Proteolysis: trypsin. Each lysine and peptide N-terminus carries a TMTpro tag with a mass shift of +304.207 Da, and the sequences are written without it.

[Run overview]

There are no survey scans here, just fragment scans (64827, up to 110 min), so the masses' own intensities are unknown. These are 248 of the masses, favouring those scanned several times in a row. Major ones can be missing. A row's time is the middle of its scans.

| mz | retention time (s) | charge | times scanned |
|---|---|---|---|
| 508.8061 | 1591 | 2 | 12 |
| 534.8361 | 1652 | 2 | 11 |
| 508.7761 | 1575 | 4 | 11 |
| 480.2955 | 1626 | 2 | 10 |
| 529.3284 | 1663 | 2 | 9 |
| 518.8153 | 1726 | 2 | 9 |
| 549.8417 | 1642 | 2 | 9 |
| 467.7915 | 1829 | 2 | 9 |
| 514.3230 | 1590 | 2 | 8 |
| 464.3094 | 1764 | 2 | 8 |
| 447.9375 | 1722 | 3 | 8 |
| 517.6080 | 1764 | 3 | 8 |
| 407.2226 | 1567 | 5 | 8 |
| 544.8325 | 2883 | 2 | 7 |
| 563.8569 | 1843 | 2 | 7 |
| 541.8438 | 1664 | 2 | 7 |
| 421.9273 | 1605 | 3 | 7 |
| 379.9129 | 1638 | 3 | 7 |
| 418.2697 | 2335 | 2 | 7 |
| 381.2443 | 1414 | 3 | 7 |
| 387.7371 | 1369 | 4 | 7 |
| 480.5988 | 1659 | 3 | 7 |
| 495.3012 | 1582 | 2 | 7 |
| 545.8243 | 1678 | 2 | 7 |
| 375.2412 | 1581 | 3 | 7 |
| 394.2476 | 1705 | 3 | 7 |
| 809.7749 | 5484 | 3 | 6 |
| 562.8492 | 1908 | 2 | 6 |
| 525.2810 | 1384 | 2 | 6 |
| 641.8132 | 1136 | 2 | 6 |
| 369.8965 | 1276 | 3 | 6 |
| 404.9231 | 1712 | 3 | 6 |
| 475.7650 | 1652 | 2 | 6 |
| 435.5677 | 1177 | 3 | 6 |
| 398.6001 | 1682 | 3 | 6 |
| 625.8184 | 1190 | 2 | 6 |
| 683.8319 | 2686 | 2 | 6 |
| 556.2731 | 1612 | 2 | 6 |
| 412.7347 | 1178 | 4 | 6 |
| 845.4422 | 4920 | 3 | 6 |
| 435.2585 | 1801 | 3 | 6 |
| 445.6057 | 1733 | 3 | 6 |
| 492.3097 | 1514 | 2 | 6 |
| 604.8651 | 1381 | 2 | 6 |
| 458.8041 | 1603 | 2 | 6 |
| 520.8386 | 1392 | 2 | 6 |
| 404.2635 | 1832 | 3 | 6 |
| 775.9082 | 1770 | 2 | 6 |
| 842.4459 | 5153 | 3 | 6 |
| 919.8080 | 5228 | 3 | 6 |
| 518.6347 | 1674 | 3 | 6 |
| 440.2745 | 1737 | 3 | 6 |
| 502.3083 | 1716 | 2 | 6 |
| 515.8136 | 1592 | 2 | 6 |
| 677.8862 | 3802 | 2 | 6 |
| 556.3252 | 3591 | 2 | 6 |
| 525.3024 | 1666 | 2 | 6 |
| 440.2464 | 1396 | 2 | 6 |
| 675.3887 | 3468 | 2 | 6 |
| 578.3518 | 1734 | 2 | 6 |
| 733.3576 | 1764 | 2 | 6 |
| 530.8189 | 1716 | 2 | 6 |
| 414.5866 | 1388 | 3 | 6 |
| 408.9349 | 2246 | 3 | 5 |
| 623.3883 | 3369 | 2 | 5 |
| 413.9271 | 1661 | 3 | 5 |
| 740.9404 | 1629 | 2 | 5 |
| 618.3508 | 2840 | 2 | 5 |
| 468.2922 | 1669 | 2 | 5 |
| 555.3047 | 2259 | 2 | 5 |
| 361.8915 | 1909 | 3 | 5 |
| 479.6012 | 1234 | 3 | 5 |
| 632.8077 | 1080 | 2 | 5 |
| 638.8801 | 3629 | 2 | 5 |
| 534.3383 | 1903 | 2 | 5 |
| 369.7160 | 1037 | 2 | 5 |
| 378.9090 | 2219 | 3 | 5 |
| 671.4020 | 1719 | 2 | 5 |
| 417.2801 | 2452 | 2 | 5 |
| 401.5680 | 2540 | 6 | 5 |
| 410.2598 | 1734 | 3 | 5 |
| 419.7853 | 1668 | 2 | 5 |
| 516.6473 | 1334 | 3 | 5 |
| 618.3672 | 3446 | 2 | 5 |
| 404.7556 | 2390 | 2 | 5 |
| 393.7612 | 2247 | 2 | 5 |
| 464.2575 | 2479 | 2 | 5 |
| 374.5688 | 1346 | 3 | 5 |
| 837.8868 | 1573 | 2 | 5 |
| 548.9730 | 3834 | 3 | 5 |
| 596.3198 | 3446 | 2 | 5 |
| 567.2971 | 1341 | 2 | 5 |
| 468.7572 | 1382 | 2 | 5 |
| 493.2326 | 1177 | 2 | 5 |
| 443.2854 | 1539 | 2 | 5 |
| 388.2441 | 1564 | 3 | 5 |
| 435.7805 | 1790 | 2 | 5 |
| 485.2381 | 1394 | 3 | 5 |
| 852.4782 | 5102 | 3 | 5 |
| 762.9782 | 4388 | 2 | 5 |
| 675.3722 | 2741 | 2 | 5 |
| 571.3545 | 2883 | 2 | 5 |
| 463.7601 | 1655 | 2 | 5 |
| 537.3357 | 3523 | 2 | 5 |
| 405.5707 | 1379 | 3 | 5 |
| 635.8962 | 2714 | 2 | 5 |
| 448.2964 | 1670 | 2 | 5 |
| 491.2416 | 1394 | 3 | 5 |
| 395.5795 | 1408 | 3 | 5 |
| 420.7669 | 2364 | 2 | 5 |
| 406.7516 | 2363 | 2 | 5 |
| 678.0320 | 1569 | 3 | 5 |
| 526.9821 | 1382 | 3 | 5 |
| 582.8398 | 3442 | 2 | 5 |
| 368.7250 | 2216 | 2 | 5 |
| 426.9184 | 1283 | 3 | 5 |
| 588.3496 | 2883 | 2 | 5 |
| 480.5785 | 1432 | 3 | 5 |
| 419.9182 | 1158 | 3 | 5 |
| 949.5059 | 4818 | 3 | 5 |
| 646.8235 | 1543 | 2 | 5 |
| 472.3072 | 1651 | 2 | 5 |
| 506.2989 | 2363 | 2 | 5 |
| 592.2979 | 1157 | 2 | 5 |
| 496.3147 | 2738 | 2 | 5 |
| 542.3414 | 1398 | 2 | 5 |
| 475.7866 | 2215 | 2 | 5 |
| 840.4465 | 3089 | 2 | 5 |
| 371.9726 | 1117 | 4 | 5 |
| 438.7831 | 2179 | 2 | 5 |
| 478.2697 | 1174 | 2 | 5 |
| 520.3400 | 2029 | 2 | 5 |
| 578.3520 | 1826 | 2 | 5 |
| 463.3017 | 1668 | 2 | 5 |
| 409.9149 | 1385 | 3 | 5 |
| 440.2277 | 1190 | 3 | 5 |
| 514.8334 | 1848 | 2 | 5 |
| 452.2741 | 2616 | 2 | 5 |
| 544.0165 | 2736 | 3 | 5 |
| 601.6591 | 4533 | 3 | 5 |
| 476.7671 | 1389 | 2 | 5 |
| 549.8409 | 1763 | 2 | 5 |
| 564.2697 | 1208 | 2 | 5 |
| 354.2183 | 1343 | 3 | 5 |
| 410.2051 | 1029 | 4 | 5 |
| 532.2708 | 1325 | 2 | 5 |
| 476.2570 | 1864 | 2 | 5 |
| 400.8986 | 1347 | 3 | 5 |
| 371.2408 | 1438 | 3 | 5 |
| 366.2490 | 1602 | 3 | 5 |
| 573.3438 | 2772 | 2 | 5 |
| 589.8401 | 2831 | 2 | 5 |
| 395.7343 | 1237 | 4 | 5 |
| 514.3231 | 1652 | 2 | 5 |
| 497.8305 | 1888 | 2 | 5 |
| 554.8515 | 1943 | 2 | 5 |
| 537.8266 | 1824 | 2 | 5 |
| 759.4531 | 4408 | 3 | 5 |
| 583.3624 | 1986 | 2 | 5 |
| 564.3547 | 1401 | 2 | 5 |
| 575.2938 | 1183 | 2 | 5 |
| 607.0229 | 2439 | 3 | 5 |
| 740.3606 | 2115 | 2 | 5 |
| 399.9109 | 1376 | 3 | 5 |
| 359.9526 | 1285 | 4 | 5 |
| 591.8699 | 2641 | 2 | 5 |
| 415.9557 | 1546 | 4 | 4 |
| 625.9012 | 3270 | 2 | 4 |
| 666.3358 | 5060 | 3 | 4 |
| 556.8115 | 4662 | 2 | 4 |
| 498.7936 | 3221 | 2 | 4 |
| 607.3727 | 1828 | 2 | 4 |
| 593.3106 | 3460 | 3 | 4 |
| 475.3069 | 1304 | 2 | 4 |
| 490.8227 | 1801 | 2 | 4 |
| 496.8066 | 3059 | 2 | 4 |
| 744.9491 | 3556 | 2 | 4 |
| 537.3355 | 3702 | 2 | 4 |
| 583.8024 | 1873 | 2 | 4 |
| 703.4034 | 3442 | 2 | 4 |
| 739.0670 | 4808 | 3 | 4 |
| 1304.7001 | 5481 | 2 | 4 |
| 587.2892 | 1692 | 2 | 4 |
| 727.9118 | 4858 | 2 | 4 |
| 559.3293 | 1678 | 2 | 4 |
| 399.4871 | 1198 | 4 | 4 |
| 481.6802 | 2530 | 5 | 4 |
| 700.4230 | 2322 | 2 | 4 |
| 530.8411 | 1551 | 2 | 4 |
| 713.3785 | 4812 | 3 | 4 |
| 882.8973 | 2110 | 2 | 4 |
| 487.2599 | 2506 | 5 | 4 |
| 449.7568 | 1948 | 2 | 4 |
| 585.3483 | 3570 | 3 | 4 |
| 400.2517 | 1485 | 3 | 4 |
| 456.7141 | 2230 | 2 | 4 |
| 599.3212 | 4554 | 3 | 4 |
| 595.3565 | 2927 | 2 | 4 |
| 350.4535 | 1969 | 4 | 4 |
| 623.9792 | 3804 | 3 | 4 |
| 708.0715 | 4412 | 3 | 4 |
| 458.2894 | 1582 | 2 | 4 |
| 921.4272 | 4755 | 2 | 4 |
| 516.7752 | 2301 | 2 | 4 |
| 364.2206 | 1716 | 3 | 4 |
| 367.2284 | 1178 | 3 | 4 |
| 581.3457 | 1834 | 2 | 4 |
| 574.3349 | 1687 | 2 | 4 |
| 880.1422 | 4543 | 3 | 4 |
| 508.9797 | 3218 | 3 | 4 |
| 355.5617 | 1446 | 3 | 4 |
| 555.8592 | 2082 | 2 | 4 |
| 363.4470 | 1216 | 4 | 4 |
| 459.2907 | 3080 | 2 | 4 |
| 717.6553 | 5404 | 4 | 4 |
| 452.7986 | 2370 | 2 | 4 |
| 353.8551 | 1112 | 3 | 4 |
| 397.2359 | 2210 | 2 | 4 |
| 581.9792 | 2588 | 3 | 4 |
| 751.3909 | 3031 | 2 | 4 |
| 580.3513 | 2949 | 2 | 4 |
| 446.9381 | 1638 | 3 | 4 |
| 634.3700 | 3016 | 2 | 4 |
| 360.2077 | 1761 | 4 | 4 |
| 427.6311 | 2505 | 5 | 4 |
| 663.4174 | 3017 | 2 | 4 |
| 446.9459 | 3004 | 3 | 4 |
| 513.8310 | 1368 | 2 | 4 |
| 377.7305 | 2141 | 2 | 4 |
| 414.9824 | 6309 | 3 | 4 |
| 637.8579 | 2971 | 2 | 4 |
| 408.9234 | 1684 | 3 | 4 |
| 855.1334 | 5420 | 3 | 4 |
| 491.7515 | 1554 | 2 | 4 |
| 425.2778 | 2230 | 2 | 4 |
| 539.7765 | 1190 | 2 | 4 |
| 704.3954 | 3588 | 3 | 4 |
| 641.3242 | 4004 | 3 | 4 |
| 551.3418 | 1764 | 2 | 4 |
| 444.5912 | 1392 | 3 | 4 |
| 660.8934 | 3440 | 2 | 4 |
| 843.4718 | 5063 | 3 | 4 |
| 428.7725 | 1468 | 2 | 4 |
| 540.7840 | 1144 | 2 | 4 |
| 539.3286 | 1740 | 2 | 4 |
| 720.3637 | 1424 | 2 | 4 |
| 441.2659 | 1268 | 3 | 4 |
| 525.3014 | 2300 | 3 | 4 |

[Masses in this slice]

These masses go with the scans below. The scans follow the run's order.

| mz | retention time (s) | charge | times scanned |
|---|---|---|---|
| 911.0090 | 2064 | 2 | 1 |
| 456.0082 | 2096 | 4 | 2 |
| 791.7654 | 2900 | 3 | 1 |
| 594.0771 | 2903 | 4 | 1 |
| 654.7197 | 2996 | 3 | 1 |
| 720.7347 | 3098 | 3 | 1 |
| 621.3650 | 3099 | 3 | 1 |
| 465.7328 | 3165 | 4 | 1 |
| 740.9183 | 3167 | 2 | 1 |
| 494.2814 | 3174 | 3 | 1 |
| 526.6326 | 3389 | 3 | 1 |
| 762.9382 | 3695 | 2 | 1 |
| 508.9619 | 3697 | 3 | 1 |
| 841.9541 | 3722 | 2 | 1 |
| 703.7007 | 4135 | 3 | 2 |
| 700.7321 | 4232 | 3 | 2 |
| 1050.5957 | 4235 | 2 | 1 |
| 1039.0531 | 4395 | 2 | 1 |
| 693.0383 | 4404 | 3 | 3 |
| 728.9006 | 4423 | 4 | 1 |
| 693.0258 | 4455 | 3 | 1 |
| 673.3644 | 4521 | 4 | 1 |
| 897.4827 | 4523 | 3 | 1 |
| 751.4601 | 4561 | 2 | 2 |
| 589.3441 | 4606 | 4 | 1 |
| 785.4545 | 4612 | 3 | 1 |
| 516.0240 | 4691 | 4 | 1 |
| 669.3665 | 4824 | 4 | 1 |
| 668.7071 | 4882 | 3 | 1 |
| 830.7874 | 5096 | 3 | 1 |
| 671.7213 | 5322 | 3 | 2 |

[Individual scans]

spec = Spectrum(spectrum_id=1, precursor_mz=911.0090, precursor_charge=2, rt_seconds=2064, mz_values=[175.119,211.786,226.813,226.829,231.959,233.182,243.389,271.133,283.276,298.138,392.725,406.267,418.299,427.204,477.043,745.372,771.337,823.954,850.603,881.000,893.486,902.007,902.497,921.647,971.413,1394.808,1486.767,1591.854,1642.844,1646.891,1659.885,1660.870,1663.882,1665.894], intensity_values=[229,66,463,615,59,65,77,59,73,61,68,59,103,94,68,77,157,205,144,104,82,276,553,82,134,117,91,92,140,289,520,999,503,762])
Marked peaks: 175.119 [y1] | 427.204 [y3] | 771.337 [y6] | 971.413 [y8] | 418.299 [b1] | 850.603 [b2] | 921.647 [b3] | 1394.808 [b7] | 1646.891 [b9] | 823.954 [b9^2+] | 902.007 [precursor-H2O^2+] | 902.497 [precursor-NH3^2+]
Peptide: LKAETNEHDR
Assignment confidence: 99%
Other candidates: -

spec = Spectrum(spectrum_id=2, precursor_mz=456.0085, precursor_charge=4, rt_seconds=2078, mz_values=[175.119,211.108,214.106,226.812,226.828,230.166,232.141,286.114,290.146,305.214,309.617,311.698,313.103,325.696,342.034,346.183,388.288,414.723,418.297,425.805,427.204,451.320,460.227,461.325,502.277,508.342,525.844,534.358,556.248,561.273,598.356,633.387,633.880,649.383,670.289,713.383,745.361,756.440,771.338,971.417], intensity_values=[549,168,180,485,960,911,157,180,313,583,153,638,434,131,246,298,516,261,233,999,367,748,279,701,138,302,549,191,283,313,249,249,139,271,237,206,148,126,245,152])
The same neutral mass as scan 1, at another charge and at about the same time. Recurring here: scan 1's b1, y1, y3, y6 and y8.
Marked peaks: 175.119 [y1] | 290.146 [y2] | 427.204 [y3] | 214.106 [y3^2+] | 556.248 [y4] | 670.289 [y5] | 771.338 [y6] | 971.417 [y8] | 418.297 [b1] | 425.805 [b2^2+] | 461.325 [b3^2+] | 525.844 [b4^2+] | 633.387 [b6^2+] | 305.214 [tag ion]
Peptide: LKAETNEHDR
Assignment confidence: 99%
Other candidates: -

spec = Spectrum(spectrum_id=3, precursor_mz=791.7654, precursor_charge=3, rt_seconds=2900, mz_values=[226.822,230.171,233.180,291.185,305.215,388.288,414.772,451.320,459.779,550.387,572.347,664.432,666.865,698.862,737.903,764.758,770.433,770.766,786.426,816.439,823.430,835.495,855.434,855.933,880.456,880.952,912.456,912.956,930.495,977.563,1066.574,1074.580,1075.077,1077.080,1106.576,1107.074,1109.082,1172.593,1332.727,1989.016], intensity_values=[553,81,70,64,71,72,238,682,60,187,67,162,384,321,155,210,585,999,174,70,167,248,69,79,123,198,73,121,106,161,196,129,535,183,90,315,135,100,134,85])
Marked peaks: 451.320 [y1] | 550.387 [y2] | 664.432 [y3] | 835.495 [y5] | 977.563 [y7] | 698.862 [b10^2+] | 855.434 [b14^2+] | 912.456 [b15^2+] | 1074.580 [y8-H2O] | 572.347 [b3-NH3] | 816.439 [b5-NH3] | 1332.727 [b10-CH4SO] | 770.433 [precursor-CH4SO^3+] | 305.215 [tag ion] | 770.766 [precursor-CH4SO^3+ M+1] | 855.933 [b14^2+ M+1] | 912.956 [b15^2+ M+1]
Peptide: AGRPM[Oxidation]IYTADAAGNNVK
Assignment confidence: 90%
Other candidates: -

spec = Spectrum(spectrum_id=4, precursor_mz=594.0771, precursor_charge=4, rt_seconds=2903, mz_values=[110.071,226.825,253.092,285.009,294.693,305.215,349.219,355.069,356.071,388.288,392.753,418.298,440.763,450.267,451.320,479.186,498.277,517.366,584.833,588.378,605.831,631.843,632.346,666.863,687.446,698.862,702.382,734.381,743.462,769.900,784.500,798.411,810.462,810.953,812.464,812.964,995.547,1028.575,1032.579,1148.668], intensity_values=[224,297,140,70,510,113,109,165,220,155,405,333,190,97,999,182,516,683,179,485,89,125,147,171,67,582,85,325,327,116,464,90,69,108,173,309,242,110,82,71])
Marked peaks: 451.320 [y1] | 605.831 [b8^2+] | 698.862 [b10^2+] | 734.381 [b11^2+] | 769.900 [b12^2+] | 798.411 [b13^2+] | 632.346 [b9-H2O^2+] | 305.215 [tag ion]
Peptide: AGRPM[Oxidation]IYTADAAGNNVK
Assignment confidence: 90%
Other candidates: -
Likely interfering peptide: LVPEHDPVHK (3+), giving 517.366 [b2] | 588.378 [y2] | 687.446 [y3] | 743.462 [b4] | 784.500 [y4] | 995.547 [b6]

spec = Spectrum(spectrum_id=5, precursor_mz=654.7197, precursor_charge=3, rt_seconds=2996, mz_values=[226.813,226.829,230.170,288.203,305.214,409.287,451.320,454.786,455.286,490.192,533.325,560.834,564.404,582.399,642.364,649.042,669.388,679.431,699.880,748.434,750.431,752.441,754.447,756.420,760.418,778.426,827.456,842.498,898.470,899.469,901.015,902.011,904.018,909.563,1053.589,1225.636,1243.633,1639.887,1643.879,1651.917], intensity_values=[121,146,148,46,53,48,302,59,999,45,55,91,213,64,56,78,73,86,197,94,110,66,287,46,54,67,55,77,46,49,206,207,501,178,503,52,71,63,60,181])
Marked peaks: 451.320 [y1] | 564.404 [y2] | 679.431 [y3] | 842.498 [y4] | 1053.589 [y6] | 1225.636 [y8] | 909.563 [b3] | 455.286 [b3^2+] | 560.834 [b5^2+] | 642.364 [b6^2+] | 699.880 [b7^2+] | 756.420 [b8^2+] | 649.042 [precursor-NH3^3+] | 490.192 [DPNY internal] | 305.214 [tag ion]
Peptide: KGDPNYDIK
Assignment confidence: 99%
Other candidates: -

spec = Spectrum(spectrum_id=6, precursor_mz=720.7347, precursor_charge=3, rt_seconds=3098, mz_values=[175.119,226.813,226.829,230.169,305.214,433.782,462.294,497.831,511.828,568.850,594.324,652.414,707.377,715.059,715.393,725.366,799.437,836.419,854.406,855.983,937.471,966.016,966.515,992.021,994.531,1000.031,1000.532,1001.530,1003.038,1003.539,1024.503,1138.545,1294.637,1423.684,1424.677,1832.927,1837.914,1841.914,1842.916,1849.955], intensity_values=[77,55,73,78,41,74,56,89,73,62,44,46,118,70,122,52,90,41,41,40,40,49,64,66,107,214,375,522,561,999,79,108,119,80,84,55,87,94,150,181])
Marked peaks: 175.119 [y1] | 707.377 [y6] | 836.419 [y7] | 937.471 [y8] | 1024.503 [y9] | 1138.545 [y10] | 1294.637 [y12] | 1423.684 [y13] | 433.782 [b2^2+] | 462.294 [b3^2+] | 511.828 [b4^2+] | 568.850 [b5^2+] | 799.437 [b10^2+] | 855.983 [b11^2+] | 715.059 [precursor-NH3^3+] | 305.214 [tag ion] | 715.393 [precursor-NH3^3+ M+1] | 1424.677 [y13 M+1]
Peptide: KEGVNSTESGLQFR
Assignment confidence: 99%
Other candidates: -

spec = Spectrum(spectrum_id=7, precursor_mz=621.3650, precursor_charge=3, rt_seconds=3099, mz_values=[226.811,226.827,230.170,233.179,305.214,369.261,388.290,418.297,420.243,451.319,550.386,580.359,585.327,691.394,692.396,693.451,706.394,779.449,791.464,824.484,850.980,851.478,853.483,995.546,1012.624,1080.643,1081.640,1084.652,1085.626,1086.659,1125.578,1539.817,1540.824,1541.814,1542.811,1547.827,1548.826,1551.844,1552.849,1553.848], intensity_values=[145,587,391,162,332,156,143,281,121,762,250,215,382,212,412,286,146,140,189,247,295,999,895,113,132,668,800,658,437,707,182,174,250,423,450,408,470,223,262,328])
Marked peaks: 451.319 [y1] | 580.359 [y2] | 693.451 [y3] | 1125.578 [y7] | 369.261 [b1^2+] | 585.327 [b5^2+] | 706.394 [b7^2+] | 305.214 [tag ion]
Peptide: KMGEDLEK
Assignment confidence: 90%
Other candidates: -

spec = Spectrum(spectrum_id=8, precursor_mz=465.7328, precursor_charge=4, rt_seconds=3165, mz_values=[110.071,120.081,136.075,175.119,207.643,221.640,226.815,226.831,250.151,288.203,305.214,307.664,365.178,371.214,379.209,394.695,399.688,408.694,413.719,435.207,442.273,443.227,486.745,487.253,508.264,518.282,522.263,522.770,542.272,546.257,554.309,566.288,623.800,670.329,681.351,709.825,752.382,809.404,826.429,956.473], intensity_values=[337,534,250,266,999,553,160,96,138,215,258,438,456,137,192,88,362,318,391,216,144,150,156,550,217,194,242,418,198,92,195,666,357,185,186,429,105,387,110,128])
Marked peaks: 175.119 [y1] | 826.429 [y7] | 413.719 [y7^2+] | 487.253 [y8^2+] | 522.770 [y9^2+] | 566.288 [y10^2+] | 623.800 [y11^2+] | 709.825 [y13^2+] | 442.273 [b1] | 221.640 [b1^2+] | 250.151 [b2^2+] | 307.664 [b3^2+] | 365.178 [b4^2+] | 408.694 [b5^2+] | 546.257 [b8^2+] | 371.214 [y3-NH3] | 518.282 [y4-NH3] | 681.351 [y5-NH3] | 752.382 [y6-NH3] | 809.404 [y7-NH3] | 956.473 [y8-NH3] | 399.688 [b5-H2O^2+] | 435.207 [b6-H2O^2+] | 110.071 [Imm-H] | 120.081 [Imm-F] | 136.075 [Imm-Y] | 305.214 [tag ion]
Peptide: HGDDSAFGAYFGRR
Assignment confidence: 99%
Other candidates: -

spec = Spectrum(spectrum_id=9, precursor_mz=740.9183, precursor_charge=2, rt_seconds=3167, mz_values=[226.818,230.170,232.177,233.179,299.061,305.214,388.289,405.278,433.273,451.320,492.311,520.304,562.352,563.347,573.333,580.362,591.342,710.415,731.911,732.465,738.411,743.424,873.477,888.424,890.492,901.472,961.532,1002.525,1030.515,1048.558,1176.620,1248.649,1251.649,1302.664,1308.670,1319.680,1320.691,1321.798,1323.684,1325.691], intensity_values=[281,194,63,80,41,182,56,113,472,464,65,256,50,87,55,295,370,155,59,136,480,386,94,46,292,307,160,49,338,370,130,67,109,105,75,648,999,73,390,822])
Marked peaks: 451.320 [y1] | 580.362 [y2] | 743.424 [y3] | 890.492 [y4] | 961.532 [y5] | 1048.558 [y6] | 433.273 [b1] | 520.304 [b2] | 591.342 [b3] | 738.411 [b4] | 901.472 [b5] | 1030.515 [b6] | 562.352 [y2-H2O] | 573.333 [b3-H2O] | 405.278 [a1] | 492.311 [a2] | 563.347 [a3] | 710.415 [a4] | 873.477 [a5] | 1002.525 [a6] | 731.911 [precursor-H2O^2+] | 305.214 [tag ion]
Peptide: QSAFYEK
Assignment confidence: 99%
Other candidates: -

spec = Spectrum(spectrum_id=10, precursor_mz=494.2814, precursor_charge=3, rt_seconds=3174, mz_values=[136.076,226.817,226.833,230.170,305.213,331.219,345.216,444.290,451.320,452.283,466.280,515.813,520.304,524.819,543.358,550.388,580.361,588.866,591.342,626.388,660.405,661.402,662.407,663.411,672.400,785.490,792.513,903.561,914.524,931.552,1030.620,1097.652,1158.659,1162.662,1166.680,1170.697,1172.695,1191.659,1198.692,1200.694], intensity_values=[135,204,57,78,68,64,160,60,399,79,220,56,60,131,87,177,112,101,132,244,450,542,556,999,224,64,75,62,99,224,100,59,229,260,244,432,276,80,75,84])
The same neutral mass as scan 9, at another charge and at about the same time. Recurring here: that scan's b2, b3, y1 and y2.
Marked peaks: 451.320 [y1] | 580.361 [y2] | 520.304 [b2] | 591.342 [b3] | 136.076 [Imm-Y] | 305.213 [tag ion]
Peptide: QSAFYEK
Assignment confidence: 90%
Other candidates: -

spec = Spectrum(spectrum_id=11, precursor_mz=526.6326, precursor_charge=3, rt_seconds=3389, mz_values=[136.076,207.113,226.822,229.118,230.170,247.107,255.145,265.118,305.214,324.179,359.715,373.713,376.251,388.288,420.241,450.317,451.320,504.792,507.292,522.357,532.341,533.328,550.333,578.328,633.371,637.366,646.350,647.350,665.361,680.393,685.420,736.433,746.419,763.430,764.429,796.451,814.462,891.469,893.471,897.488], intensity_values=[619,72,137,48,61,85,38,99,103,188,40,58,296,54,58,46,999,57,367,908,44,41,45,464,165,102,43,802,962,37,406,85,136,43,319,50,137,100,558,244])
Marked peaks: 451.320 [y1] | 522.357 [y2] | 685.420 [y3] | 814.462 [y4] | 376.251 [b1] | 507.292 [b2] | 578.328 [b3] | 665.361 [b4] | 764.429 [b5] | 893.471 [b6] | 796.451 [y4-H2O] | 647.350 [b4-H2O] | 746.419 [b5-H2O] | 550.333 [a3] | 637.366 [a4] | 736.433 [a5] | 229.118 [VE internal] | 136.076 [Imm-Y] | 305.214 [tag ion]
Peptide: AMASVEYAK
Assignment confidence: 99%
Other candidates: -

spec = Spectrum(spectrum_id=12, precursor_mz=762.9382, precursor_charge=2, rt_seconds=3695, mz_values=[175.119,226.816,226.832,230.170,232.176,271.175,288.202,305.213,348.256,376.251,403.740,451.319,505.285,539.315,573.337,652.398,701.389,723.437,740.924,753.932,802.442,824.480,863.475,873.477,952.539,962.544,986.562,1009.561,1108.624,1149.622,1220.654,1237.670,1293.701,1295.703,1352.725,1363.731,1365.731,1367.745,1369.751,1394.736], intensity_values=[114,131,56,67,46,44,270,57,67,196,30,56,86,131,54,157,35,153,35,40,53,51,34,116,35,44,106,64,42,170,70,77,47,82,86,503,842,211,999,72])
Marked peaks: 175.119 [y1] | 288.202 [y2] | 573.337 [y5] | 701.389 [y6] | 802.442 [y7] | 873.477 [y8] | 986.562 [y9] | 1149.622 [y10] | 376.251 [b1] | 539.315 [b2] | 652.398 [b3] | 723.437 [b4] | 824.480 [b5] | 952.539 [b6] | 1009.561 [b7] | 1108.624 [b8] | 1237.670 [b9] | 271.175 [y2-NH3] | 1220.654 [b9-NH3] | 348.256 [a1] | 753.932 [precursor-H2O^2+] | 305.213 [tag ion]
Peptide: AYLATQGVEIR
Assignment confidence: 99%
Other candidates: -

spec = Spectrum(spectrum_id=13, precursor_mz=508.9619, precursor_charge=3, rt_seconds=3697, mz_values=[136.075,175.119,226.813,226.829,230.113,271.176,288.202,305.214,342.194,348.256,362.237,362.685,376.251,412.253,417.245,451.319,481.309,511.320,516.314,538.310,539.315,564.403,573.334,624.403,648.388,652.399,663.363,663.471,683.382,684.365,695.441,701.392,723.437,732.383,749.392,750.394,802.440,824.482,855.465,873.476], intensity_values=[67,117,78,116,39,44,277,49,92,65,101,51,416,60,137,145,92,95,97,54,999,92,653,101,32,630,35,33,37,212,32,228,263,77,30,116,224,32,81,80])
Same neutral mass as scan 12, at another charge and at about the same time. The peaks in common include that scan's b4, b5, y1, y2, y5, y6, y7 and y8.
Marked peaks: 175.119 [y1] | 288.202 [y2] | 417.245 [y3] | 516.314 [y4] | 573.334 [y5] | 701.392 [y6] | 802.440 [y7] | 873.476 [y8] | 376.251 [b1] | 539.315 [b2] | 652.399 [b3] | 723.437 [b4] | 824.482 [b5] | 271.176 [y2-NH3] | 683.382 [y6-H2O] | 684.365 [y6-NH3] | 342.194 [y6-H2O^2+] | 855.465 [y8-H2O] | 348.256 [a1] | 511.320 [a2] | 624.403 [a3] | 695.441 [a4] | 230.113 [TQ internal] | 136.075 [Imm-Y] | 305.214 [tag ion]
Peptide: AYLATQGVEIR
Assignment confidence: 99%
Other candidates: -

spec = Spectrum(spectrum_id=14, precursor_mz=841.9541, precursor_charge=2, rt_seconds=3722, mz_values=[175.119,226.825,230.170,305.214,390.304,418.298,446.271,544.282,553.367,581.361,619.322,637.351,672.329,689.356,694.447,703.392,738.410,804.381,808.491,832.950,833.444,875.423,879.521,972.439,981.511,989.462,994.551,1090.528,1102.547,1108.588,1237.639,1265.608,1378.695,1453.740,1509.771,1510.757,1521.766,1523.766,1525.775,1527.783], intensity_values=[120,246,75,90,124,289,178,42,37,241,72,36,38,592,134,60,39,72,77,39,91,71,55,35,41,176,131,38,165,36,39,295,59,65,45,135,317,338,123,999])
Marked peaks: 175.119 [y1] | 446.271 [y4] | 689.356 [y6] | 804.381 [y7] | 875.423 [y8] | 989.462 [y9] | 1102.547 [y10] | 1265.608 [y11] | 418.298 [b1] | 581.361 [b2] | 694.447 [b3] | 808.491 [b4] | 879.521 [b5] | 994.551 [b6] | 1108.588 [b7] | 1237.639 [b8] | 672.329 [y6-NH3] | 972.439 [y9-NH3] | 390.304 [a1] | 553.367 [a2] | 832.950 [precursor-H2O^2+] | 833.444 [precursor-NH3^2+] | 305.214 [tag ion]
Peptide: LYINADNEASIR
Assignment confidence: 99%
Other candidates: -

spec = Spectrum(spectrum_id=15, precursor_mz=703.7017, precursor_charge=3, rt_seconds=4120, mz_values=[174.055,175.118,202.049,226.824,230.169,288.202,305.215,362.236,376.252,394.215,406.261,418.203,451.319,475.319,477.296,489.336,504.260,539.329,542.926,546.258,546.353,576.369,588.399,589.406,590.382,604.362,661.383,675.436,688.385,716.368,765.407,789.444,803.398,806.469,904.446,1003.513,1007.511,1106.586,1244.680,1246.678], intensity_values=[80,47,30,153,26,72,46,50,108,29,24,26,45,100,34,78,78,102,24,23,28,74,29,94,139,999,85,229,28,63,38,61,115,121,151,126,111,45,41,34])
Marked peaks: 175.118 [y1] | 418.203 [y4] | 546.258 [y5] | 716.368 [y7] | 803.398 [y8] | 904.446 [y9] | 1003.513 [y10] | 376.252 [b1] | 489.336 [b2] | 546.353 [b3] | 661.383 [b4] | 789.444 [b5] | 1007.511 [b6] | 1106.586 [b7] | 305.215 [tag ion]
Peptide: AIGDQW[Dioxidation]VVTSGLQAGDR
Assignment confidence: 90%
Other candidates: -

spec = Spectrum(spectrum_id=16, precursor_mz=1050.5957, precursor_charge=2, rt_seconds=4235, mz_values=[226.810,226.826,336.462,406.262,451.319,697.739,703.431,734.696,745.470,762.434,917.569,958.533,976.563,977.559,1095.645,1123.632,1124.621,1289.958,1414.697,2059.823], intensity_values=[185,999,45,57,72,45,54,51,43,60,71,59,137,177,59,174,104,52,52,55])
Marked peaks: 451.319 [y1] | 977.559 [y6] | 1124.621 [y7] | 406.262 [b1] | 762.434 [b4] | 976.563 [b6] | 1123.632 [b7]
Peptide: TVQETLFPETQAK
Assignment confidence: 90%
Other candidates: -

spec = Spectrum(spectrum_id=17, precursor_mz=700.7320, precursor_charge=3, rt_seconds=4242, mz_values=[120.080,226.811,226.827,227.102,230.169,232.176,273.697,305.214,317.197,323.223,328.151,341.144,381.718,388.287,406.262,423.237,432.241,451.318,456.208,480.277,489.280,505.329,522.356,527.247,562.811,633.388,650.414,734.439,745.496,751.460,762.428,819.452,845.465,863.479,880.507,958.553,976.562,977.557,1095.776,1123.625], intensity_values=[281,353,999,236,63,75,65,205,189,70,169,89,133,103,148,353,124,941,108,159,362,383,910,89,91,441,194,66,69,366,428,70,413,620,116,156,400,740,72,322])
Same neutral mass as scan 16, at another charge and at about the same time. The peaks in common include that scan's b1, b4, b6, b7, y1 and y6.
Marked peaks: 451.318 [y1] | 522.356 [y2] | 650.414 [y3] | 751.460 [y4] | 880.507 [y5] | 977.557 [y6] | 489.280 [y6^2+] | 562.811 [y7^2+] | 406.262 [b1] | 505.329 [b2] | 633.388 [b3] | 762.428 [b4] | 863.479 [b5] | 976.562 [b6] | 1123.625 [b7] | 317.197 [y3-NH3^2+] | 734.439 [y4-NH3] | 432.241 [y5-NH3^2+] | 480.277 [y6-H2O^2+] | 845.465 [b5-H2O] | 958.553 [b6-H2O] | 227.102 [PE internal] | 328.151 [PET internal] | 456.208 [PETQ internal] | 527.247 [PETQA internal] | 120.080 [Imm-F] | 305.214 [tag ion]
Peptide: TVQETLFPETQAK
Assignment confidence: 99%
Other candidates: -

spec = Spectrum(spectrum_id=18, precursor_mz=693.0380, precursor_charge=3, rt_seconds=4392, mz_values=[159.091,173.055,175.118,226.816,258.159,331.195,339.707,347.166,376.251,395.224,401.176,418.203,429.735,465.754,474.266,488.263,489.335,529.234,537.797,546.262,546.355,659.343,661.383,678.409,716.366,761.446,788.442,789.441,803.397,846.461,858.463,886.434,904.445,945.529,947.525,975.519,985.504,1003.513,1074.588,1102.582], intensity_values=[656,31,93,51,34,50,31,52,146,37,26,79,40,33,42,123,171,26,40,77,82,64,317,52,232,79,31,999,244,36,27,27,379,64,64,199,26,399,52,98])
Against scan 15, this peptide measures about 31.99 Da lighter. The peaks in common include that scan's b5, y1, y4, y5, y7, y8, y9 and y10. Shifted by that mass: that scan's b6 to 975.519, b7 to 1074.588.
Marked peaks: 175.118 [y1] | 347.166 [y3] | 418.203 [y4] | 546.262 [y5] | 659.343 [y6] | 716.366 [y7] | 803.397 [y8] | 904.445 [y9] | 1003.513 [y10] | 1102.582 [y11] | 376.251 [b1] | 489.335 [b2] | 546.355 [b3] | 661.383 [b4] | 789.441 [b5] | 975.519 [b6] | 1074.588 [b7] | 401.176 [y4-NH3] | 529.234 [y5-NH3] | 886.434 [y9-H2O] | 985.504 [y10-H2O] | 761.446 [a5] | 947.525 [a6] | 173.055 [GD internal] | 159.091 [Imm-W]
Peptide: AIGDQWVVTSGLQAGDR
Assignment confidence: 99%
Other candidates: -

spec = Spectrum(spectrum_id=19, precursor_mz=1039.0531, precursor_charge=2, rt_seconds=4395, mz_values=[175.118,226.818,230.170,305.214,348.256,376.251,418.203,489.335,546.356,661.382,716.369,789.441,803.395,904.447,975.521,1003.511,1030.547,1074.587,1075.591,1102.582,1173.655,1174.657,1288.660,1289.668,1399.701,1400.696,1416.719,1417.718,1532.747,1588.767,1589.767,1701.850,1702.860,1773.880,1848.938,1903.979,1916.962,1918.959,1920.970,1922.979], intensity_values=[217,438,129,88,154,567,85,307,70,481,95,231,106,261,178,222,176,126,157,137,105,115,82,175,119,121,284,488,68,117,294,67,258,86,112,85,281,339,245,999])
Same neutral mass as scan 18, at another charge and at about the same time. Shared peaks include scan 18's b7, y1, y4, y7, y8, y9, y10 and y11.
Marked peaks: 175.118 [y1] | 418.203 [y4] | 716.369 [y7] | 803.395 [y8] | 904.447 [y9] | 1003.511 [y10] | 1102.582 [y11] | 1288.660 [y12] | 1416.719 [y13] | 1588.767 [y15] | 1701.850 [y16] | 376.251 [b1] | 489.335 [b2] | 546.356 [b3] | 661.382 [b4] | 789.441 [b5] | 975.521 [b6] | 1074.587 [b7] | 1173.655 [b8] | 1399.701 [y13-NH3] | 348.256 [a1] | 1030.547 [precursor-NH3^2+] | 305.214 [tag ion] | 1075.591 [b7 M+1] | 1174.657 [b8 M+1] | 1400.696 [y13-NH3 M+1] | 1417.718 [y13 M+1]
Peptide: AIGDQWVVTSGLQAGDR
Assignment confidence: 99%
Other candidates: -

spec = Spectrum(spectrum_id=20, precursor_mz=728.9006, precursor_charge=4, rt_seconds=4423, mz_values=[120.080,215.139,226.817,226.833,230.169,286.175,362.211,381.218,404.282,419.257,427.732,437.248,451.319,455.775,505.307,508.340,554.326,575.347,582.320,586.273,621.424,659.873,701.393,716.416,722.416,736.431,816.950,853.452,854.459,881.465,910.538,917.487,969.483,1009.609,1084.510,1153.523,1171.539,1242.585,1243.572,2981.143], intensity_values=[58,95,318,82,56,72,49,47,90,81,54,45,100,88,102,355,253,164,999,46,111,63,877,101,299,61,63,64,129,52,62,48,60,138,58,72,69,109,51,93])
Marked peaks: 451.319 [y1] | 508.340 [y2] | 621.424 [y3] | 910.538 [b6] | 455.775 [b6^2+] | 1009.609 [b7] | 505.307 [b7^2+] | 659.873 [b10^2+] | 716.416 [b11^2+] | 816.950 [b14^2+] | 881.465 [b15^2+]
Peptide: GLAVHQVPPDLSGGEAAGEAMLGK
Assignment confidence: 90%
Other candidates: -

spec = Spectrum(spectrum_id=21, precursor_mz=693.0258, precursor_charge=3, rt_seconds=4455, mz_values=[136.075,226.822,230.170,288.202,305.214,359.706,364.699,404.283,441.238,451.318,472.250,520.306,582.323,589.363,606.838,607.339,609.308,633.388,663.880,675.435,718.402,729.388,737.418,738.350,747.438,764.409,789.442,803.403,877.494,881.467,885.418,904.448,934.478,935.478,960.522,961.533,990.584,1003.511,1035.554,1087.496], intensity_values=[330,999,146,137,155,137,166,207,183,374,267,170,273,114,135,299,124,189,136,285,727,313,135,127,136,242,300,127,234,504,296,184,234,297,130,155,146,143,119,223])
Marked peaks: 472.250 [y4] | 609.308 [y5] | 738.350 [y6] | 885.418 [y7] | 1087.496 [y8] | 764.409 [b5] | 877.494 [b6] | 990.584 [b7] | 305.214 [tag ion]
Peptide: EGATTLLW[Oxidation]FEHPAER
Assignment confidence: 90%
Other candidates: -

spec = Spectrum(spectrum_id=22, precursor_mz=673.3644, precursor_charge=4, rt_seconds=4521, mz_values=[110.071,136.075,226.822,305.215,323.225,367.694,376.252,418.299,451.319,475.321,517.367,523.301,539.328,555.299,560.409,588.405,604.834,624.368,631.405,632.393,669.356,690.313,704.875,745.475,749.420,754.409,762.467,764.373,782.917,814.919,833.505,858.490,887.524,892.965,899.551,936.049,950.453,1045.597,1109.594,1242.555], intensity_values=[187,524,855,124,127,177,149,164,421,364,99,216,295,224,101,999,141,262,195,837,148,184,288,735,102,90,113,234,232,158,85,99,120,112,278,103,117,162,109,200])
Marked peaks: 1109.594 [y6] | 555.299 [y6^2+] | 604.834 [y7^2+] | 669.356 [y8^2+] | 704.875 [y9^2+] | 814.919 [y11^2+] | 418.299 [b1] | 517.367 [b2] | 632.393 [b3] | 745.475 [b4] | 899.551 [b6] | 1045.597 [y6-CH4SO] | 523.301 [y6-CH4SO^2+] | 782.917 [y11-CH4SO^2+] | 136.075 [Imm-Y] | 305.215 [tag ion]
Peptide: LVDLPGYGYAEVPEEM[Oxidation]KR
Assignment confidence: 99%
Other candidates: -

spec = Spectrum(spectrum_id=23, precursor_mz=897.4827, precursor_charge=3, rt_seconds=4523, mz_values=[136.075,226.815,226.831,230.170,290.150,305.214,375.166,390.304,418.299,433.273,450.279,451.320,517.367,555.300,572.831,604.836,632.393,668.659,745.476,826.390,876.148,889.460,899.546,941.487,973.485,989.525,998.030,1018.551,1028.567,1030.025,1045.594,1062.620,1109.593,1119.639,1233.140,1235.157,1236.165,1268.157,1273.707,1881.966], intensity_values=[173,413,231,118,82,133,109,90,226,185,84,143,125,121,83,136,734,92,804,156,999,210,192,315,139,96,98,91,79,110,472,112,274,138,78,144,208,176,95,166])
The same neutral mass as scan 22, at another charge and at about the same time. Shared peaks include scan 22's b1, b2, b3, b4, b6, y6, y6^2+ and y7^2+.
Marked peaks: 1109.593 [y6] | 555.300 [y6^2+] | 604.836 [y7^2+] | 973.485 [y14^2+] | 1030.025 [y15^2+] | 418.299 [b1] | 517.367 [b2] | 632.393 [b3] | 745.476 [b4] | 899.546 [b6] | 1062.620 [b7] | 1119.639 [b8] | 1045.594 [y6-CH4SO] | 1273.707 [y8-CH4SO] | 1881.966 [y14-CH4SO] | 941.487 [y14-CH4SO^2+] | 998.030 [y15-CH4SO^2+] | 390.304 [a1] | 876.148 [precursor-CH4SO^3+] | 375.166 [PGYG internal] | 136.075 [Imm-Y] | 305.214 [tag ion]
Peptide: LVDLPGYGYAEVPEEM[Oxidation]KR
Assignment confidence: 99%
Other candidates: -

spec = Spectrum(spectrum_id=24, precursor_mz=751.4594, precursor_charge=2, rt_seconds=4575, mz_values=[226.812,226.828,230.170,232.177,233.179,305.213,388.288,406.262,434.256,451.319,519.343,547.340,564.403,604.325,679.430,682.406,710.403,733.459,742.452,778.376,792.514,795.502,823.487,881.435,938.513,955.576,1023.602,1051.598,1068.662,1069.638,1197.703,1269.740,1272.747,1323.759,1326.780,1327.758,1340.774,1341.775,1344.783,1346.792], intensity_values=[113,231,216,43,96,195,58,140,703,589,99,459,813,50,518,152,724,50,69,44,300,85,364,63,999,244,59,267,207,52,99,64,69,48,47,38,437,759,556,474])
Marked peaks: 451.319 [y1] | 564.403 [y2] | 679.430 [y3] | 792.514 [y4] | 955.576 [y5] | 1068.662 [y6] | 434.256 [b1] | 547.340 [b2] | 710.403 [b3] | 823.487 [b4] | 938.513 [b5] | 1051.598 [b6] | 406.262 [a1] | 519.343 [a2] | 682.406 [a3] | 1023.602 [a6] | 742.452 [precursor-H2O^2+] | 305.213 [tag ion]
Peptide: ELYIDIK
Assignment confidence: 99%
Other candidates: -

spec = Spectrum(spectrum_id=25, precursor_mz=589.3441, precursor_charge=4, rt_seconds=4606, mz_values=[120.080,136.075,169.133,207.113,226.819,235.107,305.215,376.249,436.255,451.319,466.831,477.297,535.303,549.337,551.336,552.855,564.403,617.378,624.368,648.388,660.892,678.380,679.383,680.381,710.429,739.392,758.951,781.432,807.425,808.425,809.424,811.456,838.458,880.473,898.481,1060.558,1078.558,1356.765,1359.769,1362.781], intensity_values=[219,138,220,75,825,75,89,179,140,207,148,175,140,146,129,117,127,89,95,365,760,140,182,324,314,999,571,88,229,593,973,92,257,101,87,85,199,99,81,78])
Marked peaks: 451.319 [y1] | 564.403 [y2] | 466.831 [y5^2+] | 552.855 [y7^2+] | 617.378 [y8^2+] | 660.892 [y9^2+] | 710.429 [y10^2+] | 758.951 [y11^2+] | 376.249 [b1] | 477.297 [b2] | 624.368 [b3] | 739.392 [b4] | 838.458 [b5] | 120.080 [Imm-F] | 305.215 [tag ion]
Peptide: ATFDVPVSEGDRLVLK
Assignment confidence: 99%
Other candidates: -

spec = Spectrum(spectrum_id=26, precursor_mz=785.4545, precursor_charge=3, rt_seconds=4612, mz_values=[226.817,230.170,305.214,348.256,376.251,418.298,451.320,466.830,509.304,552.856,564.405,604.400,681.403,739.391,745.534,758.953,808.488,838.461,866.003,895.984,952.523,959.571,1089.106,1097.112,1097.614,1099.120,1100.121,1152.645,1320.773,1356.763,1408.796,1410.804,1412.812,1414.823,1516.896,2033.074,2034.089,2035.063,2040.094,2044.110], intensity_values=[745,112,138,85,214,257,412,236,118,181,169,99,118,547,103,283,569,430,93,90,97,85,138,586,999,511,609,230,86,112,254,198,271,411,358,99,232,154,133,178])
The same neutral mass as scan 25, at another charge and at about the same time. Recurring here: that scan's b1, b4, b5, y1, y2, y5^2+, y7^2+ and y11^2+.
Marked peaks: 451.320 [y1] | 564.405 [y2] | 466.830 [y5^2+] | 552.856 [y7^2+] | 1320.773 [y9] | 1516.896 [y11] | 758.953 [y11^2+] | 808.488 [y12^2+] | 866.003 [y13^2+] | 376.251 [b1] | 739.391 [b4] | 838.461 [b5] | 895.984 [b14^2+] | 952.523 [b15^2+] | 348.256 [a1] | 305.214 [tag ion]
Peptide: ATFDVPVSEGDRLVLK
Assignment confidence: 99%
Other candidates: -

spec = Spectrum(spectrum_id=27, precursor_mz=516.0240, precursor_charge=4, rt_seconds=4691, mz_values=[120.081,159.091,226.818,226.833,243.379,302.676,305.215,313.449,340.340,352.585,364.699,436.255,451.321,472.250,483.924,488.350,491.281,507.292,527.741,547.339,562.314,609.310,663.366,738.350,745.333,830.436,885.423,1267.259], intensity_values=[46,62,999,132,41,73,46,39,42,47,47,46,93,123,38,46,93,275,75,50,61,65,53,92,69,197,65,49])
Against scan 21, the neutral mass is about 15.99 Da lighter. The peaks in common include that scan's y4, y5, y6 and y7.
Marked peaks: 472.250 [y4] | 609.310 [y5] | 738.350 [y6] | 885.423 [y7] | 491.281 [b2] | 562.314 [b3] | 663.366 [b4] | 527.741 [y8-NH3^2+] | 120.081 [Imm-F] | 159.091 [Imm-W] | 305.215 [tag ion]
Peptide: EGATTLLWFEHPAER
Assignment confidence: 99%
Other candidates: -

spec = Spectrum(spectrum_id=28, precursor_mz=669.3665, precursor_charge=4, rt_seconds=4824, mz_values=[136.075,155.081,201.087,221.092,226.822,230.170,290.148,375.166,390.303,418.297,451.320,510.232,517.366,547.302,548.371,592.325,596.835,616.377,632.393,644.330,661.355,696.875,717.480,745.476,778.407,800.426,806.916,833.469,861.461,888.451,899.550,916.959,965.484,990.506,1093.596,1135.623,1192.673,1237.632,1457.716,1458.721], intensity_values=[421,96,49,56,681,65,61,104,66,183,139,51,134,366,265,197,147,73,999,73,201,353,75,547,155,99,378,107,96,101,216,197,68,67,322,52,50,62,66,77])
Against scan 23, this peptide measures about 15.99 Da lighter. Shared peaks include that scan's b1, b2, b3, b4 and b6. Shifted by that mass, divided by the ion's charge: that scan's y6 to 1093.596, y6^2+ to 547.302, y7^2+ to 596.835, y14^2+ to 965.484.
Marked peaks: 1093.596 [y6] | 547.302 [y6^2+] | 1192.673 [y7] | 596.835 [y7^2+] | 661.355 [y8^2+] | 696.875 [y9^2+] | 778.407 [y10^2+] | 806.916 [y11^2+] | 888.451 [y12^2+] | 916.959 [y13^2+] | 965.484 [y14^2+] | 418.297 [b1] | 517.366 [b2] | 632.393 [b3] | 745.476 [b4] | 899.550 [b6] | 390.303 [a1] | 717.480 [a4] | 155.081 [PG internal] | 201.087 [AE internal] | 221.092 [GY internal] | 375.166 [PGYG internal] | 136.075 [Imm-Y]
Peptide: LVDLPGYGYAEVPEEMKR
Assignment confidence: 99%
Other candidates: -
Likely interfering peptide: ATDIQLAENMGITGLR (3+), giving 592.325 [b3] | 616.377 [y6] | 833.469 [b5] | 861.461 [y8] | 990.506 [y9]

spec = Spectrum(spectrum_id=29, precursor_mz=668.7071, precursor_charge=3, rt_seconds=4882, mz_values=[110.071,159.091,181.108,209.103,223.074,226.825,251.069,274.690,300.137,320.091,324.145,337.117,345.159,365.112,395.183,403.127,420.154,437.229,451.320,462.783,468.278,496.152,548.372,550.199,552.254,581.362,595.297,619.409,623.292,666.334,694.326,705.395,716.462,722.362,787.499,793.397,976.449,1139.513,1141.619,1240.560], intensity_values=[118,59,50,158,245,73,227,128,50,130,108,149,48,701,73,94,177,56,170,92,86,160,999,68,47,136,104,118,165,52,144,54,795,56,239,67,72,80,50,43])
Marked peaks: 1141.619 [y10] | 468.278 [b1] | 581.362 [b2]
Peptide: YIPGQPELALNDLTR
Assignment confidence: 50%
Other candidates: something unlisted (prob. 50%)

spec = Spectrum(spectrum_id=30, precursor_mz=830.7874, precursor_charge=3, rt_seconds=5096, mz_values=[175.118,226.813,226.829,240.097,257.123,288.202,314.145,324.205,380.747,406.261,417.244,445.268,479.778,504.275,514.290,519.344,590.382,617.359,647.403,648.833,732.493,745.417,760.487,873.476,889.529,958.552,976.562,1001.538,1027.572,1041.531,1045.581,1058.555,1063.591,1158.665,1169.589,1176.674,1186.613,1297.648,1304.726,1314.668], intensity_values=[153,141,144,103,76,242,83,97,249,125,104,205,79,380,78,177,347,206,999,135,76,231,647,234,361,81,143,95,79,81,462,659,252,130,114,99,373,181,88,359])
Marked peaks: 175.118 [y1] | 288.202 [y2] | 417.244 [y3] | 504.275 [y4] | 617.359 [y5] | 745.417 [y6] | 873.476 [y7] | 1001.538 [y8] | 1058.555 [y9] | 1186.613 [y10] | 1314.668 [y11] | 406.261 [b1] | 519.344 [b2] | 590.382 [b3] | 647.403 [b4] | 760.487 [b5] | 889.529 [b6] | 976.562 [b7] | 1063.591 [b8] | 1176.674 [b9] | 1304.726 [b10] | 1041.531 [y9-NH3] | 1169.589 [y10-NH3] | 1297.648 [y11-NH3] | 648.833 [y11-H2O^2+] | 958.552 [b7-H2O] | 1045.581 [b8-H2O] | 1158.665 [b9-H2O] | 732.493 [a5] | 257.123 [QQ internal] | 314.145 [QQG internal]
Peptide: TLAGLESSIQQGQQQLSELR
Assignment confidence: 65%
Other candidates: TIAGLESSIQQGQQQLSELR (prob. 35%)

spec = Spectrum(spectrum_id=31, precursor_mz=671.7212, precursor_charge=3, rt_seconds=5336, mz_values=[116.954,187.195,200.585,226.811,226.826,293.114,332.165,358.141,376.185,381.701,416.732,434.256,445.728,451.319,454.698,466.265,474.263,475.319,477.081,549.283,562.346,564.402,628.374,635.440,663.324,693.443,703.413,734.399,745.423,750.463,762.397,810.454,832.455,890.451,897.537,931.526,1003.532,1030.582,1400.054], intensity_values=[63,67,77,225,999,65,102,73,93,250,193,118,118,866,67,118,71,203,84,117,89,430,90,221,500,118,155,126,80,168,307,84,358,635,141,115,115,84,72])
Marked peaks: 451.319 [y1] | 564.402 [y2] | 635.440 [y3] | 750.463 [y4] | 897.537 [y5] | 434.256 [b1] | 549.283 [b2] | 663.324 [b3] | 762.397 [b4] | 890.451 [b5] | 1003.532 [b6] | 734.399 [a4] | 376.185 [IFD internal]
Peptide: EN[Deamidated]NVQIIFDALK
Assignment confidence: 95%
Other candidates: ENN[Deamidated]VQIIFDALK (prob. 5%)

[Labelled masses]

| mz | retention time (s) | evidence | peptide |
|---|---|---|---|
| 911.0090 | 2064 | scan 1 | LKAETNEHDR |
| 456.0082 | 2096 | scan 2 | LKAETNEHDR |
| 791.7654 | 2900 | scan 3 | AGRPM[Oxidation]IYTADAAGNNVK |
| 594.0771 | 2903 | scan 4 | AGRPM[Oxidation]IYTADAAGNNVK |
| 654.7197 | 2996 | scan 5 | KGDPNYDIK |
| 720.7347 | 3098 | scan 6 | KEGVNSTESGLQFR |
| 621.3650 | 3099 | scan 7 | KMGEDLEK |
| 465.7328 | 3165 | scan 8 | HGDDSAFGAYFGRR |
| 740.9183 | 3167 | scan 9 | QSAFYEK |
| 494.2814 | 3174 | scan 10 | QSAFYEK |
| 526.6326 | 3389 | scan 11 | AMASVEYAK |
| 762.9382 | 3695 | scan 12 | AYLATQGVEIR |
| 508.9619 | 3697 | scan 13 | AYLATQGVEIR |
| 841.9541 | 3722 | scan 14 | LYINADNEASIR |
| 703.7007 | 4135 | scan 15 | AIGDQW[Dioxidation]VVTSGLQAGDR |
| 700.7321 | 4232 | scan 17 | TVQETLFPETQAK |
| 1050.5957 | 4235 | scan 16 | TVQETLFPETQAK |
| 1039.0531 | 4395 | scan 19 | AIGDQWVVTSGLQAGDR |
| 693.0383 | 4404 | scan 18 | AIGDQWVVTSGLQAGDR |
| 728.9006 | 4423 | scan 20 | GLAVHQVPPDLSGGEAAGEAMLGK |
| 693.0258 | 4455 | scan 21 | EGATTLLW[Oxidation]FEHPAER |
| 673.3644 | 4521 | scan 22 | LVDLPGYGYAEVPEEM[Oxidation]KR |
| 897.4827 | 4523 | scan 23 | LVDLPGYGYAEVPEEM[Oxidation]KR |
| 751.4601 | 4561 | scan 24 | ELYIDIK |
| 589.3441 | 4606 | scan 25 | ATFDVPVSEGDRLVLK |
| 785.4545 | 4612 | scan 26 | ATFDVPVSEGDRLVLK |
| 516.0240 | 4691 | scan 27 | EGATTLLWFEHPAER |
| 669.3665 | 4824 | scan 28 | LVDLPGYGYAEVPEEMKR |
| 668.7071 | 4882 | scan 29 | YIPGQPELALNDLTR (only a guess) |
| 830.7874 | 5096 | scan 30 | TLAGLESSIQQGQQQLSELR (I or L uncertain) |
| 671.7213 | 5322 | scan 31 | EN[Deamidated]NVQIIFDALK (site uncertain) |